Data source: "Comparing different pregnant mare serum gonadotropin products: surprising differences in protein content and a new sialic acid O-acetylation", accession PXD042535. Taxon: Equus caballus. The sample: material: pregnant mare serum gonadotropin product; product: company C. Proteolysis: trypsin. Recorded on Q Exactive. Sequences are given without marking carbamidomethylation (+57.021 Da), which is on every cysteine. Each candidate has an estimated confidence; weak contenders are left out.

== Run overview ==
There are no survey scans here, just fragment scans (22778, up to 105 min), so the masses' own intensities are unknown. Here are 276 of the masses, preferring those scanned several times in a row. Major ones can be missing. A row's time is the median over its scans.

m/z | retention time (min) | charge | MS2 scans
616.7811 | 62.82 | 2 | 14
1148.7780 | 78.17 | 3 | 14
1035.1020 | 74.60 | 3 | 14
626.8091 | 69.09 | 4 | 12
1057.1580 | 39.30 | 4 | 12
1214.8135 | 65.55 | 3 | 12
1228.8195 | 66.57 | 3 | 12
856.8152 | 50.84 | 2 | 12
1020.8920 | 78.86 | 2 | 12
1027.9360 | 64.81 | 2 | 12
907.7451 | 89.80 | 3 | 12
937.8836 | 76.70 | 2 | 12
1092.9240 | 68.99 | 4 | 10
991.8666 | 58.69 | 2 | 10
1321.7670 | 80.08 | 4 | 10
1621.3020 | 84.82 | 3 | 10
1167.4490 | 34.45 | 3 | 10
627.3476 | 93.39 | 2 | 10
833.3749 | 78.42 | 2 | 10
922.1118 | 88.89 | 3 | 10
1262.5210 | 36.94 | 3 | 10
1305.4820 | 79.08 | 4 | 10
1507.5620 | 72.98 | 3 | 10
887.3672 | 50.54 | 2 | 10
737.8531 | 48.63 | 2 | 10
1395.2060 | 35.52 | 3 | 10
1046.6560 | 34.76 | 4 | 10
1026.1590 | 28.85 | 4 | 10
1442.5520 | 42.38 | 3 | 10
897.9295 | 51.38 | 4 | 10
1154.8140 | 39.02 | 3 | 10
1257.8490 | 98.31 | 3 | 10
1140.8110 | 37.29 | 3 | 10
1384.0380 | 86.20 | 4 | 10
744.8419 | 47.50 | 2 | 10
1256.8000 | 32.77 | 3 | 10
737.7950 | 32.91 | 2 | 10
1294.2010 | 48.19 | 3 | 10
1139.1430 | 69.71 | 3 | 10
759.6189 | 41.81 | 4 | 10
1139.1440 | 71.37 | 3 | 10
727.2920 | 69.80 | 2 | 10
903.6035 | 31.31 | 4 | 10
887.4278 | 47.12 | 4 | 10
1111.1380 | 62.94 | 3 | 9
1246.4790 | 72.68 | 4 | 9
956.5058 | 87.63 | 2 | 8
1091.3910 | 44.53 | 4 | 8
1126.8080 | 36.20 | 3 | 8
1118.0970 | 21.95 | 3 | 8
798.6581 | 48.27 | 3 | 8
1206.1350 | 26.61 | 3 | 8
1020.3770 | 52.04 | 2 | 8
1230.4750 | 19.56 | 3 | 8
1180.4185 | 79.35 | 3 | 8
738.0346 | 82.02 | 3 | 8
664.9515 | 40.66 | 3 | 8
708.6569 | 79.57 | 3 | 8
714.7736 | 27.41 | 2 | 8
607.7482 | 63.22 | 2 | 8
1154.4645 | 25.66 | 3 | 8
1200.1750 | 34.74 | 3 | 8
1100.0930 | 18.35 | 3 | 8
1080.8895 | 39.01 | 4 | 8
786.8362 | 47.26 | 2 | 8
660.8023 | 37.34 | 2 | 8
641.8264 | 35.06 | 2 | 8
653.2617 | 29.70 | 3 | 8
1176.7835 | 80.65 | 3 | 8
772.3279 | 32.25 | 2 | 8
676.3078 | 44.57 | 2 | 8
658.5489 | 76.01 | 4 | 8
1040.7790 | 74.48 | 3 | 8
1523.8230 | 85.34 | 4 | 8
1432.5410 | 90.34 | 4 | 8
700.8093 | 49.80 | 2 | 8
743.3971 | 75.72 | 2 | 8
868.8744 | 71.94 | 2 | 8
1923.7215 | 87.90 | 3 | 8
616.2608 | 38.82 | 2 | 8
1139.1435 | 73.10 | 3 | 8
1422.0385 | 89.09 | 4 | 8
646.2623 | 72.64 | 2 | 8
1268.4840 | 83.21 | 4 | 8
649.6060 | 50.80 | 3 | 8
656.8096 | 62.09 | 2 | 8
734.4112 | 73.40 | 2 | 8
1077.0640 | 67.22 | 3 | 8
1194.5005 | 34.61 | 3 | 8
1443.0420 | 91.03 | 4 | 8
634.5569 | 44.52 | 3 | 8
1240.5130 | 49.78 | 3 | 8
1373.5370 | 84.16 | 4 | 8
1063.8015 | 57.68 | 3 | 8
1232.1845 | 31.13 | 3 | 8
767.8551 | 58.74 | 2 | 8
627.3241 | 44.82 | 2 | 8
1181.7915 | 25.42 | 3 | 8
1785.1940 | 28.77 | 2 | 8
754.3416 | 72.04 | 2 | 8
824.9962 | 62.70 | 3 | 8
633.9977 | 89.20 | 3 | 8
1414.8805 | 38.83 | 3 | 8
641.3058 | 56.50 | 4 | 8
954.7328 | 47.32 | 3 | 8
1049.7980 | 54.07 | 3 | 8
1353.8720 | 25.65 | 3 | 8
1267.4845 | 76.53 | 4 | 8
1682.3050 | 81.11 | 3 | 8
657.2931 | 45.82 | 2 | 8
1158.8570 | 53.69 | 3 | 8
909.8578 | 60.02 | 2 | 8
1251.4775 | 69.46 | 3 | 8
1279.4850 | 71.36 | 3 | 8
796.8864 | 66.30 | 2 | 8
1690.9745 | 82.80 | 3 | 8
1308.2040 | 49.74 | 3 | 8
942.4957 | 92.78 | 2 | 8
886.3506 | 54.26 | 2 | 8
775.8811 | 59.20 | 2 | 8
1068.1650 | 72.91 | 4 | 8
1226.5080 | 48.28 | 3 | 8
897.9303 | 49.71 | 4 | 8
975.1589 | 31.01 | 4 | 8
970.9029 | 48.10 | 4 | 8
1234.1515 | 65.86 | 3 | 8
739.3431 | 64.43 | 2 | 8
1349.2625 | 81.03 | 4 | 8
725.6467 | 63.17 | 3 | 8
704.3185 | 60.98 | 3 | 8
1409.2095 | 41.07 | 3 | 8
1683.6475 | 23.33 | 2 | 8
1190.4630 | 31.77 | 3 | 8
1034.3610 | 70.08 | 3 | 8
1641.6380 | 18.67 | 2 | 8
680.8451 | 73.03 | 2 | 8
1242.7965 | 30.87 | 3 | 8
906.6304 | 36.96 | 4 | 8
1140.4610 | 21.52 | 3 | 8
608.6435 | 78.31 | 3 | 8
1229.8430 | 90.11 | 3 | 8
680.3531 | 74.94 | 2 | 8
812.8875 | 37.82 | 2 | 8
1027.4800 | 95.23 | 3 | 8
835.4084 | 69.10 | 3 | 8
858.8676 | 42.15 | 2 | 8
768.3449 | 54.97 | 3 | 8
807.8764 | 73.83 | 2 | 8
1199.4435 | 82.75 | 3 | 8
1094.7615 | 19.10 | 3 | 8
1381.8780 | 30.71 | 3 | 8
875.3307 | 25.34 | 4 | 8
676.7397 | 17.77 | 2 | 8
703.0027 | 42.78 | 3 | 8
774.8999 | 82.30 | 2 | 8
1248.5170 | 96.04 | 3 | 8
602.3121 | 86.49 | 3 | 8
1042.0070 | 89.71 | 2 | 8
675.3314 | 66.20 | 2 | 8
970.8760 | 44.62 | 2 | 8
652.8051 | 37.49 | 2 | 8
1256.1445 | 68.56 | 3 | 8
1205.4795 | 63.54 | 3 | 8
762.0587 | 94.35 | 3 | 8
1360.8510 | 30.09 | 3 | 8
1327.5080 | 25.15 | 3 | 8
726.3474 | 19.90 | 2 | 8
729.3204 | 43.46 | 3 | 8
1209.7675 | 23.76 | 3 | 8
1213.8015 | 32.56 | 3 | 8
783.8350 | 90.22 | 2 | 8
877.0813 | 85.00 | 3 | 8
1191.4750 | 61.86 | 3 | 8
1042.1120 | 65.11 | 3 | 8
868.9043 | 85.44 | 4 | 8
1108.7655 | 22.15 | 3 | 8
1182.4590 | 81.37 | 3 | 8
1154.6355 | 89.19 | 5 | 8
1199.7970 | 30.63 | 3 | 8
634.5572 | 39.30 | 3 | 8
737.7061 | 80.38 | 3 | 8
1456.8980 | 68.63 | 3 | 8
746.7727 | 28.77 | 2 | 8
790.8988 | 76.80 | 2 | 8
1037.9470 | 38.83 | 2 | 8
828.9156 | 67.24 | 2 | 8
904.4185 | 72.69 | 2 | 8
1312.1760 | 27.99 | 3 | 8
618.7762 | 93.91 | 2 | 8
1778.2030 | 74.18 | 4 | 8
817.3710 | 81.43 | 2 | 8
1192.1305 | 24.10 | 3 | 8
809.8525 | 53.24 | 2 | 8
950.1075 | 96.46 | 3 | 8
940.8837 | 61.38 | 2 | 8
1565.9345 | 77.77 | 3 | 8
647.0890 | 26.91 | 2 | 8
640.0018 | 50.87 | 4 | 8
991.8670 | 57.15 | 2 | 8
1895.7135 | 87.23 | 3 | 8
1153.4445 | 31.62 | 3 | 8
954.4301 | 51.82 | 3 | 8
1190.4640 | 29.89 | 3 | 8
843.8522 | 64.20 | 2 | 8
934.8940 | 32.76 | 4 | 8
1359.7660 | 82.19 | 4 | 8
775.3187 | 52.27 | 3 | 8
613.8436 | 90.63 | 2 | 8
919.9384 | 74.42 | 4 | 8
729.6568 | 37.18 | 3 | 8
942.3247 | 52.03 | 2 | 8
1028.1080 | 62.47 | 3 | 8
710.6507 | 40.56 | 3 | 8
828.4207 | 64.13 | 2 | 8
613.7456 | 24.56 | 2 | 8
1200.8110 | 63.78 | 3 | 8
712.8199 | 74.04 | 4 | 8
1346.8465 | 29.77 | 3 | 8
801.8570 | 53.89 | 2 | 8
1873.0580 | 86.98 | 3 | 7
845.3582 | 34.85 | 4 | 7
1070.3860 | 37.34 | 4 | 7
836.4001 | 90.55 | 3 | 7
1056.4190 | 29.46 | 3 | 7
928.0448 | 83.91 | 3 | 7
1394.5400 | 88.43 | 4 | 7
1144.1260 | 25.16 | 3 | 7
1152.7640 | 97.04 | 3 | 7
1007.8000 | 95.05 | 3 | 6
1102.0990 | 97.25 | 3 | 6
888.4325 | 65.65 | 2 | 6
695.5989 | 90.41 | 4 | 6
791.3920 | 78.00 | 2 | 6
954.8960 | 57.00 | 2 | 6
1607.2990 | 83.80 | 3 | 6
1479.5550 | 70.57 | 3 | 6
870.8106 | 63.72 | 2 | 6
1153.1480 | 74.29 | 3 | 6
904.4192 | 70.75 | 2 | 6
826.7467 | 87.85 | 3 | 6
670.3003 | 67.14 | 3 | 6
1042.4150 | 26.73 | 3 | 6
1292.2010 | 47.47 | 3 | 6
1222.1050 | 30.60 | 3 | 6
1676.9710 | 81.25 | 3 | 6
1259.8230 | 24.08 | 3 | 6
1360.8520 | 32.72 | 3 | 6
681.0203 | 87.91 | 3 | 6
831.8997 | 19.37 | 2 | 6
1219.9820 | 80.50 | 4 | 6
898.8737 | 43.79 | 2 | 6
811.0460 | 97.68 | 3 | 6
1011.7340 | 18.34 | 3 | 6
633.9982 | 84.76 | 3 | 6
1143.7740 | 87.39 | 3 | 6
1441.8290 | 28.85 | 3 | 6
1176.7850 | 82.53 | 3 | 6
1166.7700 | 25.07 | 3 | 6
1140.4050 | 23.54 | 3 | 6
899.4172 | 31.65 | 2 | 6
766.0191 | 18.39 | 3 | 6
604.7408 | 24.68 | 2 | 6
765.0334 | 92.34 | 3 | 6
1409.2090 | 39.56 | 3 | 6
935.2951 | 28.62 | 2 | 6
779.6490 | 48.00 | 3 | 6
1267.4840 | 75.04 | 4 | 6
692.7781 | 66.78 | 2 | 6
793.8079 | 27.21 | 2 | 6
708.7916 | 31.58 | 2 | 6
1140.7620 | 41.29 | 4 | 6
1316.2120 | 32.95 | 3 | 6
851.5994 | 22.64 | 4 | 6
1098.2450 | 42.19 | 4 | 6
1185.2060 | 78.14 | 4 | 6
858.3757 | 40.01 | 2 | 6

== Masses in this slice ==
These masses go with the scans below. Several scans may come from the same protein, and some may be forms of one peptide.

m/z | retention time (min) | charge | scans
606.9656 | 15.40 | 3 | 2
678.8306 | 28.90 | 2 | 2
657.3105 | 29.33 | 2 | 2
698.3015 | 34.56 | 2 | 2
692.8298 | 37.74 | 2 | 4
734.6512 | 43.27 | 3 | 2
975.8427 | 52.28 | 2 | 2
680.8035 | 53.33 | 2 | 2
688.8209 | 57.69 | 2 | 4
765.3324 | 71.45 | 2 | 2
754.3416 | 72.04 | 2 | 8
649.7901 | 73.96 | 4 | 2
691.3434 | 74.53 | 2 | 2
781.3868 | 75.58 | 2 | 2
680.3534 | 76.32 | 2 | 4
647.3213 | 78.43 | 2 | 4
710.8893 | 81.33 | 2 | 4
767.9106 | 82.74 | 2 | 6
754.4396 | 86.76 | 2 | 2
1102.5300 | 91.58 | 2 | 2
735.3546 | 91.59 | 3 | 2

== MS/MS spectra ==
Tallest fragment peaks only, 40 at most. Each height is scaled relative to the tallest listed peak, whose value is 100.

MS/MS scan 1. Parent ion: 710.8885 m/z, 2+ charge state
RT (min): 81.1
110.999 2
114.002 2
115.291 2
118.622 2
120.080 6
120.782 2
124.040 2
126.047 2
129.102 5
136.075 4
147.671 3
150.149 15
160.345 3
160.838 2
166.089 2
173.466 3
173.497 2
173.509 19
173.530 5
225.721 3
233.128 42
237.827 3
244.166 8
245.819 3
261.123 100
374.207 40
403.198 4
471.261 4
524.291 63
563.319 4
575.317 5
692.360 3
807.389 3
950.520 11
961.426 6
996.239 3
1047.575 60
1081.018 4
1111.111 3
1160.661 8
Annotation:
- y8, 950.52
- y9, 1047.58
- y9²⁺, 524.29
- y10, 1160.66
- b2, 261.12
- b3, 374.21
- b4, 471.26
- y1-H2O, 129.10
- a2, 233.13
- Y immonium, 136.08
Top candidate: PYLPPETVTYLK
Estimated confidence: tentative, 60%

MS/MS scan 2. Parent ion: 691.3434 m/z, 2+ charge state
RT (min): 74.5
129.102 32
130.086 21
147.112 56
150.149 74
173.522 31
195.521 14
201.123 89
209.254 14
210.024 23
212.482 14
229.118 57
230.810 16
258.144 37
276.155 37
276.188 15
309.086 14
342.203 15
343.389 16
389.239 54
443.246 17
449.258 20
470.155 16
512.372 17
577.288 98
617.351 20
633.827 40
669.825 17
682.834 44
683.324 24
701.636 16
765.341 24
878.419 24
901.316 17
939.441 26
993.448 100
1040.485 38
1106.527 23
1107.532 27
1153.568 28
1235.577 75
Annotation:
- y1, 147.11
- y2, 276.16
- y3, 389.24
- y5, 617.35
- y8, 939.44
- y9, 1040.49
- y10, 1153.57
- y10²⁺, 577.29
- y11²⁺, 633.83
- b2, 229.12
- b3, 342.20
- b4, 443.25
- b7, 765.34
- b8, 878.42
- b9, 993.45
- b10, 1106.53
- b11, 1235.58
- y1-H2O, 129.10
- y1-NH3, 130.09
- y2-H2O, 258.14
- a2, 201.12
- precursor-NH3²⁺, 682.83
- b10 M+1, 1107.53
Top candidate: DILTANDIDIEK, carrying a sodium ion in place of a proton (+21.982 Da) at an undetermined site
Estimated confidence: fairly confident, 90%

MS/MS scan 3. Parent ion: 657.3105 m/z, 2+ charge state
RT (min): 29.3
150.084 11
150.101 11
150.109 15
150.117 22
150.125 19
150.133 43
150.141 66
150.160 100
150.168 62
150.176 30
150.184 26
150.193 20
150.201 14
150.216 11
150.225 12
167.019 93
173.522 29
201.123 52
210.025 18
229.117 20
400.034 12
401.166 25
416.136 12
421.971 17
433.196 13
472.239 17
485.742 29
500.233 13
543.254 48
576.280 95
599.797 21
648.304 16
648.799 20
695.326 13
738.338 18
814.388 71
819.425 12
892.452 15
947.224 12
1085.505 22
Annotation:
- y5, 576.28
- y7, 814.39
- y9²⁺, 485.74
- y10, 1085.51
- y10²⁺, 543.25
- y11²⁺, 599.80
- b2, 229.12
- b4, 401.17
- b5, 500.23
- b7, 738.34
- y6-H2O, 695.33
- a2, 201.12
- a5, 472.24
- precursor-H2O²⁺, 648.30
- precursor-NH3²⁺, 648.80
Top candidate: DLDGVTHPMNSK
Estimated confidence: confident, 99%

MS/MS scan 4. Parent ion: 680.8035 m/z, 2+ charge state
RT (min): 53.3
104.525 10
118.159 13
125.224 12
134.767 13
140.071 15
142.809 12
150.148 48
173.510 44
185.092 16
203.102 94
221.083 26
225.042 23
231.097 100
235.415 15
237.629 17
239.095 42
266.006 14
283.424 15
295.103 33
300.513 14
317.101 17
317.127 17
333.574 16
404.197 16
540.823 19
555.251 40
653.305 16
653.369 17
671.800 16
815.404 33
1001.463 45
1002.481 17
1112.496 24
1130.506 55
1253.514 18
Annotation:
- y6, 555.25
- y8, 815.40
- y10, 1001.46
- y11, 1130.51
- b2, 231.10
- y11-H2O, 1112.50
- a2, 203.10
- precursor-H2O²⁺, 671.80
Top candidate: TEEGEFLHEGGGV
Estimated confidence: fairly confident, 85%

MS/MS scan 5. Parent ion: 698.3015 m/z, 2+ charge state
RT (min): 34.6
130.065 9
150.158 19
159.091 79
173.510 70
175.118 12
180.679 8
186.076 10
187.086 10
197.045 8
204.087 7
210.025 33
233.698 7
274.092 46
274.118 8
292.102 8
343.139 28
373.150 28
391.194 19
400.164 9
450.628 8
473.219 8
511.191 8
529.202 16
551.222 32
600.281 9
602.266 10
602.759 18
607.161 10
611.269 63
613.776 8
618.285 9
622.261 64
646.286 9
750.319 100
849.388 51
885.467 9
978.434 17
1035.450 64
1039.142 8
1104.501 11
Annotation:
- y1, 175.12
- y3, 391.19
- y4, 551.22
- y5, 622.26
- y6, 750.32
- y7, 849.39
- y8, 978.43
- y9, 1035.45
- y10²⁺, 611.27
- b6, 646.29
- y10-H2O²⁺, 602.27
- y10-NH3²⁺, 602.76
- b3-H2O, 343.14
- b4-H2O, 400.16
- b5-H2O, 529.20
- a6, 618.29
- int SW, 274.12
- int WGE, 373.15
- W immonium, 159.09
Top candidate: SSWGEVQACSER
Estimated confidence: confident, 99%

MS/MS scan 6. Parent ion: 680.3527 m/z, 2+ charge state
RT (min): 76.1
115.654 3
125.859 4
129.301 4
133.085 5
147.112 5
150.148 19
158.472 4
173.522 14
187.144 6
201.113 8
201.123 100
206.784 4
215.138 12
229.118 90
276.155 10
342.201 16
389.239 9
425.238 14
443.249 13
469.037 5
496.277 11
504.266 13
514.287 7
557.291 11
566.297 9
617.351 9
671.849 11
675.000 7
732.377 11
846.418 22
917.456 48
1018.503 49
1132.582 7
Compared with scan 2, the neutral mass is about 21.98 Da lighter. The peaks in common include scan 2's b2, b3, b4, y1, y2, y3 and y5. Moved by the same mass, divided by the ion's charge: scan 2's y8 to 917.46, y9 to 1018.50, y10²⁺ to 566.30.
Annotation:
- y1, 147.11
- y2, 276.16
- y3, 389.24
- y4, 504.27
- y5, 617.35
- y6, 732.38
- y7, 846.42
- y8, 917.46
- y9, 1018.50
- y10²⁺, 566.30
- b2, 229.12
- b3, 342.20
- b4, 443.25
- b5, 514.29
- y10-H2O²⁺, 557.29
- b4-H2O, 425.24
- b5-H2O, 496.28
- a2, 201.12
- int LT-CO, 187.14
- int LT, 215.14
Top candidate: DILTANDIDIEK
Estimated confidence: confident, 99%

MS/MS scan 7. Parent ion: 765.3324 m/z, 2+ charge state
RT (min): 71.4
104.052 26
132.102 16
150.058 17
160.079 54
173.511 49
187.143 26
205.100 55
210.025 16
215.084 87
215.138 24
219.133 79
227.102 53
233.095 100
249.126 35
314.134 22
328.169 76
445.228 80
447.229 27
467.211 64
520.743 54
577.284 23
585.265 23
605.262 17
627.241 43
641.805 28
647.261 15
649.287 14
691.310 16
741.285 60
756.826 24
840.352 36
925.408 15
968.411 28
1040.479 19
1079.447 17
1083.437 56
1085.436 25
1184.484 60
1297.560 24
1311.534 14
Annotation: -
Top candidate: no confident match

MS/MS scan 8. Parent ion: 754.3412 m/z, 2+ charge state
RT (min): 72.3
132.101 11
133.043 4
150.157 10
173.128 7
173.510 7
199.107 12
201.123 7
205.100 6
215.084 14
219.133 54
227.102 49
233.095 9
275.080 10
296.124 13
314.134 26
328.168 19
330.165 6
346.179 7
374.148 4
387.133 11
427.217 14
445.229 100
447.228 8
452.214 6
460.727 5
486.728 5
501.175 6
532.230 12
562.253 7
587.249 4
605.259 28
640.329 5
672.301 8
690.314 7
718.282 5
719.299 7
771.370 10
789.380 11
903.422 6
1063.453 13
Annotation:
- y1, 132.10
- y2, 219.13
- y4, 445.23
- y5, 605.26
- y6, 719.30
- b2, 233.10
- b3, 346.18
- b4, 447.23
- b5, 562.25
- b6, 690.31
- b7, 789.38
- b8, 903.42
- b9, 1063.45
- y2-H2O, 201.12
- y3-H2O, 330.17
- y4-H2O, 427.22
- y5-H2O, 587.25
- b2-H2O, 215.08
- b3-H2O, 328.17
- b6-H2O, 672.30
- b7-H2O, 771.37
- a2, 205.10
- int PE-CO, 199.11
- int PE, 227.10
- int NC, 275.08
- int PES-H2O, 296.12
- int PES, 314.13
- int VNC, 374.15
- int CPE, 387.13
- int NCPE, 501.18
- C(cam) immonium, 133.04
Top candidate: MTITDQVNCPESL
Estimated confidence: confident, 99%

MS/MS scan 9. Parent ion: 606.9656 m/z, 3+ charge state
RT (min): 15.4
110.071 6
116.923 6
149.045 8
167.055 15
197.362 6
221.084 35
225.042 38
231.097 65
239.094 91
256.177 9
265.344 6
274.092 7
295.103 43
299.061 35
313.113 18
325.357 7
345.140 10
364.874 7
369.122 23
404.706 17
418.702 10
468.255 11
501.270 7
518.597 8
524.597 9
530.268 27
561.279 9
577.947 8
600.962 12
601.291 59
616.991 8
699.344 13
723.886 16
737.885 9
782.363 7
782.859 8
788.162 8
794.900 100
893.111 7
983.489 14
Annotation:
- y2, 231.10
- y3, 345.14
- y9, 983.49
- y15²⁺, 782.36
- b2, 256.18
- b4, 468.26
- b7, 699.34
- b8²⁺, 418.70
- b14²⁺, 737.89
- b15²⁺, 794.90
- precursor-H2O³⁺, 600.96
- precursor-NH3³⁺, 601.29
- H immonium, 110.07
- y15²⁺ M+1, 782.86
Top candidate: VRPDSSGHGNTRPINPD
Estimated confidence: fairly confident, 90%

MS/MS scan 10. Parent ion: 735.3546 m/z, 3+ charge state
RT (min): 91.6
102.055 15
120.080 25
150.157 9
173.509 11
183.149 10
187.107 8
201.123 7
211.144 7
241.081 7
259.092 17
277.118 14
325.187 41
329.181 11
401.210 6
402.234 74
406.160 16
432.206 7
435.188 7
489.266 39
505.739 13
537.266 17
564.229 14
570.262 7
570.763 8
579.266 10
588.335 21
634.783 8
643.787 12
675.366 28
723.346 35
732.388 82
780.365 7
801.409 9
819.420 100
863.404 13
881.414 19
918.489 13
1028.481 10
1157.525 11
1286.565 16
Annotation:
- y4, 402.23
- y5, 489.27
- y6, 588.34
- y7, 675.37
- y8, 732.39
- y9, 819.42
- y10, 918.49
- b2, 211.14
- b3, 325.19
- b5, 537.27
- b6, 723.35
- b7, 780.37
- b8, 881.41
- b9, 1028.48
- b10, 1157.53
- b11, 1286.57
- y7-H2O²⁺, 329.18
- y9-H2O, 801.41
- y9-H2O²⁺, 401.21
- b8-H2O, 863.40
- a2, 183.15
- int VS, 187.11
- int EE-H2O, 241.08
- int EE, 259.09
- int FE, 277.12
- int FEE, 406.16
- int GTFE, 435.19
- E immonium, 102.06
- F immonium, 120.08
Top candidate: PINPDWGTFEEVSGSVSPGTK
Estimated confidence: confident, 99%

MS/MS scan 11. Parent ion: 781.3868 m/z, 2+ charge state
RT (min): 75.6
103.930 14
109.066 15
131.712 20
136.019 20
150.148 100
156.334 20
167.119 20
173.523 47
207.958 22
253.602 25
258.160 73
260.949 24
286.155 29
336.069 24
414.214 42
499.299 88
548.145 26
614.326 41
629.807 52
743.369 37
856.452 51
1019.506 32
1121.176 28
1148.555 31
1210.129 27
Annotation:
- y4, 499.30
- y5, 614.33
- y6, 743.37
- y7, 856.45
- y8, 1019.51
- y9, 1148.56
- b2, 286.16
- b3, 414.21
- y10-H2O²⁺, 629.81
- a2, 258.16
Top candidate: WVQEYIEDPNLR
Estimated confidence: confident, 99%

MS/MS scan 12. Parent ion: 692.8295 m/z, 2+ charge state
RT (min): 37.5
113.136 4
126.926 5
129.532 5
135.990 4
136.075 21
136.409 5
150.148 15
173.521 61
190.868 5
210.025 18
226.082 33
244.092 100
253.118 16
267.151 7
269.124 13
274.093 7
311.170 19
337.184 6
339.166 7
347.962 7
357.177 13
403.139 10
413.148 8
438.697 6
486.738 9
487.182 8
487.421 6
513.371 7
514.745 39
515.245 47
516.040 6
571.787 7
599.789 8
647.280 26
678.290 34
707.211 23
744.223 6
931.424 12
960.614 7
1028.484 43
Annotation:
- y5, 647.28
- y8, 931.42
- y9, 1028.48
- y9²⁺, 514.75
- b2, 244.09
- b3, 357.18
- b2-H2O, 226.08
- b3-H2O, 339.17
- int PGN, 269.12
- y9²⁺ M+1, 515.25
Top candidate: ENIPGNLPNECK
Estimated confidence: fairly confident, 90%

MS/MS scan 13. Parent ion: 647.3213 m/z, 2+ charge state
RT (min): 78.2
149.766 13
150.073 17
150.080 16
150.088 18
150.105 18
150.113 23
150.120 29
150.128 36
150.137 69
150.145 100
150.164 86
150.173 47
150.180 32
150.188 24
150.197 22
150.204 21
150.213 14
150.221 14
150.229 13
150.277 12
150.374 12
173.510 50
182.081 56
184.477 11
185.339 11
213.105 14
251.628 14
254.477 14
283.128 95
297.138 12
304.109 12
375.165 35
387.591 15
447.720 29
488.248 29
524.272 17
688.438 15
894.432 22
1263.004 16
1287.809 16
Annotation:
- y1, 182.08
- y2, 283.13
- b3, 375.17
- b4, 488.25
- b8-H2O, 894.43
- int PPETV, 524.27
Top candidate: NPYLPPETVTY
Estimated confidence: leaning, 80%

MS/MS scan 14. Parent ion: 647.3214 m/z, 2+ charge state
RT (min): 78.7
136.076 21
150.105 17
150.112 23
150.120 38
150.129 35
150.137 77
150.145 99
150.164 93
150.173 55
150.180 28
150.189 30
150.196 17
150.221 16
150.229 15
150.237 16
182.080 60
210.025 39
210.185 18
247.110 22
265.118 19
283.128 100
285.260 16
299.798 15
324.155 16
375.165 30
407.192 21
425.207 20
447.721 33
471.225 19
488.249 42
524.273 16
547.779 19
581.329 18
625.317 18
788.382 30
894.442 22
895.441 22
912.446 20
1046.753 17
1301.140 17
Annotation:
- y1, 182.08
- y2, 283.13
- b3, 375.17
- b4, 488.25
- b8, 912.45
- y2-H2O, 265.12
- y7-H2O, 788.38
- b4-NH3, 471.23
- int PPE, 324.16
- int PPETV, 524.27
- int PPETVT, 625.32
- Y immonium, 136.08
Top candidate: NPYLPPETVTY
Estimated confidence: confident, 99%

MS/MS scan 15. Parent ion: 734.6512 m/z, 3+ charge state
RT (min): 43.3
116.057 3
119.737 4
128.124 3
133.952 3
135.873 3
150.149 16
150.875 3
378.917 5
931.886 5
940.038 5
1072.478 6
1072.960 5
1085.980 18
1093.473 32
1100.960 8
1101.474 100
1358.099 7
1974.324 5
Annotation:
- y18²⁺, 1072.96
- b10, 1101.47
Top candidate: GLM[Oxidation]EEDAEPIFEDVMMSSR
Estimated confidence: tentative, 50%

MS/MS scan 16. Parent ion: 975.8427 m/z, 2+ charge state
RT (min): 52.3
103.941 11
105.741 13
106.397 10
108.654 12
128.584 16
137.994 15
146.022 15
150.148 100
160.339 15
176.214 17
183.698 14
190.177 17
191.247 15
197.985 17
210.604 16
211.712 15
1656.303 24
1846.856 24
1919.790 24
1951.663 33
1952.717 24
Annotation: -
Top candidate: unknown

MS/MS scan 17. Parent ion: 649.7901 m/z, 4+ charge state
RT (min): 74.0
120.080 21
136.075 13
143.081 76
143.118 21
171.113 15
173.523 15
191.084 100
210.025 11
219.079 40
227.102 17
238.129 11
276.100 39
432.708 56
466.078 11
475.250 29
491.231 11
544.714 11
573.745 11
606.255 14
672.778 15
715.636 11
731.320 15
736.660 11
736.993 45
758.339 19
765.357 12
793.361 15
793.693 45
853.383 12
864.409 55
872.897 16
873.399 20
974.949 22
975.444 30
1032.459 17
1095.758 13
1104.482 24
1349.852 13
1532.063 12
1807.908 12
Annotation:
- y5, 475.25
- y5²⁺, 238.13
- y8, 864.41
- y8²⁺, 432.71
- y16²⁺, 872.90
- y18²⁺, 974.95
- y19²⁺, 1032.46
- y21²⁺, 1104.48
- y21³⁺, 736.66
- y23³⁺, 793.36
- b2, 219.08
- b3, 276.10
- a2, 191.08
- int GL-CO, 143.12
- int GL, 171.11
- int PE, 227.10
- F immonium, 120.08
- Y immonium, 136.08
- y16²⁺ M+1, 873.40
- y18²⁺ M+1, 975.44
Top candidate: SMGLGSDGFTDSHHFGVPEYPSSGK
Estimated confidence: fairly confident, 90%

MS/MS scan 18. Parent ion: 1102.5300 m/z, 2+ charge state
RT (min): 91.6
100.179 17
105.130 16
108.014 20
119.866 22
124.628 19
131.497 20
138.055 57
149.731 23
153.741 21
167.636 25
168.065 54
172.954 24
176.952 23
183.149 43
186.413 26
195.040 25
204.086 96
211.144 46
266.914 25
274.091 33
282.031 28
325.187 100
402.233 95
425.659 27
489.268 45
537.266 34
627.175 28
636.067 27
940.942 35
Same neutral mass as scan 10, in a different charge state and at about the same time. Shared peaks include scan 10's b2, b3, b5, y4 and y5.
Annotation:
- y4, 402.23
- y5, 489.27
- b2, 211.14
- b3, 325.19
- b5, 537.27
- a2, 183.15
Top candidate: PINPDWGTFEEVSGSVSPGTK
Estimated confidence: fairly confident, 90%

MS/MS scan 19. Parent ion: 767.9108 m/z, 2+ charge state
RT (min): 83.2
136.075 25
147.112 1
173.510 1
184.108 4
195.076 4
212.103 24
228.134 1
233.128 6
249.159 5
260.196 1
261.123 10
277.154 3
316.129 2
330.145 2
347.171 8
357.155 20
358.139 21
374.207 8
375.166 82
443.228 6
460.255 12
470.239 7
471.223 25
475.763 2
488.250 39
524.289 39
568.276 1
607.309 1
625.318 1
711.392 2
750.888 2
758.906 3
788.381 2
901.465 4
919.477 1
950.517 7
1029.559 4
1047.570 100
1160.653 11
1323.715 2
Annotation:
- y1, 147.11
- y2, 260.20
- y8, 950.52
- y8²⁺, 475.76
- y9, 1047.57
- y9²⁺, 524.29
- y10, 1160.65
- y11, 1323.72
- b2, 212.10
- b3, 375.17
- b4, 488.25
- y9-H2O, 1029.56
- b2-NH3, 195.08
- b3-H2O, 357.16
- b3-NH3, 358.14
- b4-H2O, 470.24
- b4-NH3, 471.22
- b5-NH3, 568.28
- a2, 184.11
- a3, 347.17
- a4, 460.26
- precursor-H2O²⁺, 758.91
- int PY-CO, 233.13
- int YL-CO, 249.16
- int PY, 261.12
- int YL, 277.15
- int PYL, 374.21
- int PPETVT, 625.32
- Y immonium, 136.08
Top candidate: NPYLPPETVTYLK
Estimated confidence: confident, 99%

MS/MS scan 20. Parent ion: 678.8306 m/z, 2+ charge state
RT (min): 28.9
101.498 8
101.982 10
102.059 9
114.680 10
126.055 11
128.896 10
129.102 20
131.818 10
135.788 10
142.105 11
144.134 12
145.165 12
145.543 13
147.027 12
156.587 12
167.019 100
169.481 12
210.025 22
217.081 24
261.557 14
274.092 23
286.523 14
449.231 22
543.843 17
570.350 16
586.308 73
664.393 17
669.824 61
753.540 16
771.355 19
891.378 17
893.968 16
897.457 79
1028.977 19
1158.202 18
Annotation:
- y4, 586.31
- y7, 897.46
- y7²⁺, 449.23
- b7, 771.36
- a2, 217.08
- precursor-H2O²⁺, 669.82
Top candidate: EDSKPVDPQWR
Estimated confidence: doubtful, 35%

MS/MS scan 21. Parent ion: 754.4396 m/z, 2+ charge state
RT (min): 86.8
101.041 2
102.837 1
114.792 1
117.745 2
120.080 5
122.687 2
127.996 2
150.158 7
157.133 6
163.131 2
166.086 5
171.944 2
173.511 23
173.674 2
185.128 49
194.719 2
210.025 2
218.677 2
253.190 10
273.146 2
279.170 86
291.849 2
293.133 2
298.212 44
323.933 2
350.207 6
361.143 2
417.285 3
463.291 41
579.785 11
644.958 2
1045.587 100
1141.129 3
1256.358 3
Annotation: -
Top candidate: unknown

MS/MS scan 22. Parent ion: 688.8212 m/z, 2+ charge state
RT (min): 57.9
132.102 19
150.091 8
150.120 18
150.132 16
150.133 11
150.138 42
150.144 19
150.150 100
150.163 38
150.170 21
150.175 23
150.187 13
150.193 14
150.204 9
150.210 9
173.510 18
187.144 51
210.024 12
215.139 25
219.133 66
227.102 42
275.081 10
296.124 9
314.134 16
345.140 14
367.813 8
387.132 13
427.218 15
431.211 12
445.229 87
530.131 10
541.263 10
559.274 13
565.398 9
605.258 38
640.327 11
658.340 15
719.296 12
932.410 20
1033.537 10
Against scan 8, this peptide measures about 131.04 Da lighter. The peaks in common include scan 8's y1, y2, y4, y5 and y6. Moved by the same mass: that scan's b3 to 215.14 (b2 here), b5 to 431.21 (b4 here), b6 to 559.27 (b5 here), b7 to 658.34 (b6 here), b9 to 932.41 (b8 here).
Annotation:
- y1, 132.10
- y2, 219.13
- y4, 445.23
- y5, 605.26
- y6, 719.30
- b2, 215.14
- b4, 431.21
- b5, 559.27
- b6, 658.34
- b8, 932.41
- y4-H2O, 427.22
- b5-H2O, 541.26
- b6-H2O, 640.33
- a2, 187.14
- int PE, 227.10
- int NC, 275.08
- int PES-H2O, 296.12
- int PES, 314.13
- int TDQ, 345.14
- int CPE, 387.13
Top candidate: TITDQVNCPESL
Estimated confidence: confident, 99%

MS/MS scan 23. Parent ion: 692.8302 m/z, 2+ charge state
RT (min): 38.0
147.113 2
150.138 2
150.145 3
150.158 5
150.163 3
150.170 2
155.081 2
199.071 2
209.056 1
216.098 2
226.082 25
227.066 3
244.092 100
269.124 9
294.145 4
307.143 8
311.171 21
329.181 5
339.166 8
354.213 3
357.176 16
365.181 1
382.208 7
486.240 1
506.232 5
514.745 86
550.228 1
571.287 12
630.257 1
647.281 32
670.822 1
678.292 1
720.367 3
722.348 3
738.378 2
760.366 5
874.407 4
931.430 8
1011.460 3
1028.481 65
The same precursor as scan 12 and at about the same time. The peaks in common include scan 12's b2, b3, y5, y8, y9 and y9²⁺.
Annotation:
- y1, 147.11
- y2, 307.14
- y4, 550.23
- y5, 647.28
- y6, 760.37
- y7, 874.41
- y8, 931.43
- y9, 1028.48
- y9²⁺, 514.75
- y10²⁺, 571.29
- b2, 244.09
- b3, 357.18
- b7, 738.38
- y5-NH3, 630.26
- y9-NH3, 1011.46
- y9-NH3²⁺, 506.23
- b2-H2O, 226.08
- b2-NH3, 227.07
- b3-H2O, 339.17
- b7-H2O, 720.37
- a2, 216.10
- a3, 329.18
- int PG, 155.08
- int PGN, 269.12
- int NIPG, 382.21
Top candidate: ENIPGNLPNECK
Estimated confidence: confident, 99%

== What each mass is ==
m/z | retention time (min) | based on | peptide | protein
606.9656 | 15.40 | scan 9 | VRPDSSGHGNTRPINPD | FGA
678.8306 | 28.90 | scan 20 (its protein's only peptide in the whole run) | EDSKPVDPQWR (only a guess) | SERPIND1, if the peptide is right (rests on one peptide)
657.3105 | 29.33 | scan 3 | DLDGVTHPMNSK | MSMB
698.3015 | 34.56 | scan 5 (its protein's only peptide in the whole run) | SSWGEVQACSER | VSIR (rests on one peptide)
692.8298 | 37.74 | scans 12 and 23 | ENIPGNLPNECK | MSMB
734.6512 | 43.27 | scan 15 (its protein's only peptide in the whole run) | GLM[Oxidation]EEDAEPIFEDVMMSSR (uncertain) | STAG1, if the peptide is right (rests on one peptide)
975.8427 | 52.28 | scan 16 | unknown | -
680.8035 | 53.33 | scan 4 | TEEGEFLHEGGGV | FGA
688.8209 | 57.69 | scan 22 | TITDQVNCPESL | APOD
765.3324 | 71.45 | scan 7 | unknown | -
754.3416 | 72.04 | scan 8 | MTITDQVNCPESL | APOD
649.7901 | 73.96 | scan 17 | SMGLGSDGFTDSHHFGVPEYPSSGK | FGA
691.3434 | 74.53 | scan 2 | DILTANDIDIEK with a sodium ion in place of a proton (+21.982 Da); the site is not settled | APOD
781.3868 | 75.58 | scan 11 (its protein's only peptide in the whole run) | WVQEYIEDPNLR | CCL16 (rests on one peptide)
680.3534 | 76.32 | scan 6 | DILTANDIDIEK | APOD
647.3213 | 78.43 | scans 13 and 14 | NPYLPPETVTY | APOD
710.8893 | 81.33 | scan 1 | PYLPPETVTYLK (uncertain) | APOD, if the peptide is right
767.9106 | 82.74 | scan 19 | NPYLPPETVTYLK | APOD
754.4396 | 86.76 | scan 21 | unknown | -
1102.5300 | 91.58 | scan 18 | PINPDWGTFEEVSGSVSPGTK | FGA
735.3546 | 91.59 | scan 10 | PINPDWGTFEEVSGSVSPGTK | FGA

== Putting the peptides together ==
- Scans 2, 6, 8, 14, 19 and 22: 5 peptides of Apolipoprotein D (APOD, A0A9L0SZP4). These scans cover residues 250-287 of its 287 residues. Scans 1 and 13 may belong here too.
- Scans 3, 12 and 23: 2 peptides of Beta-microseminoprotein (MSMB, F7A7E0). These scans cover residues 28-51 of its 129 residues.
- Scans 4, 9, 10, 17 and 18: 4 peptides of Fibrinogen alpha chain (FGA, A0A3Q2HTG2). These scans cover residues 19-31, 499-531 and 638-662 of its 733 residues.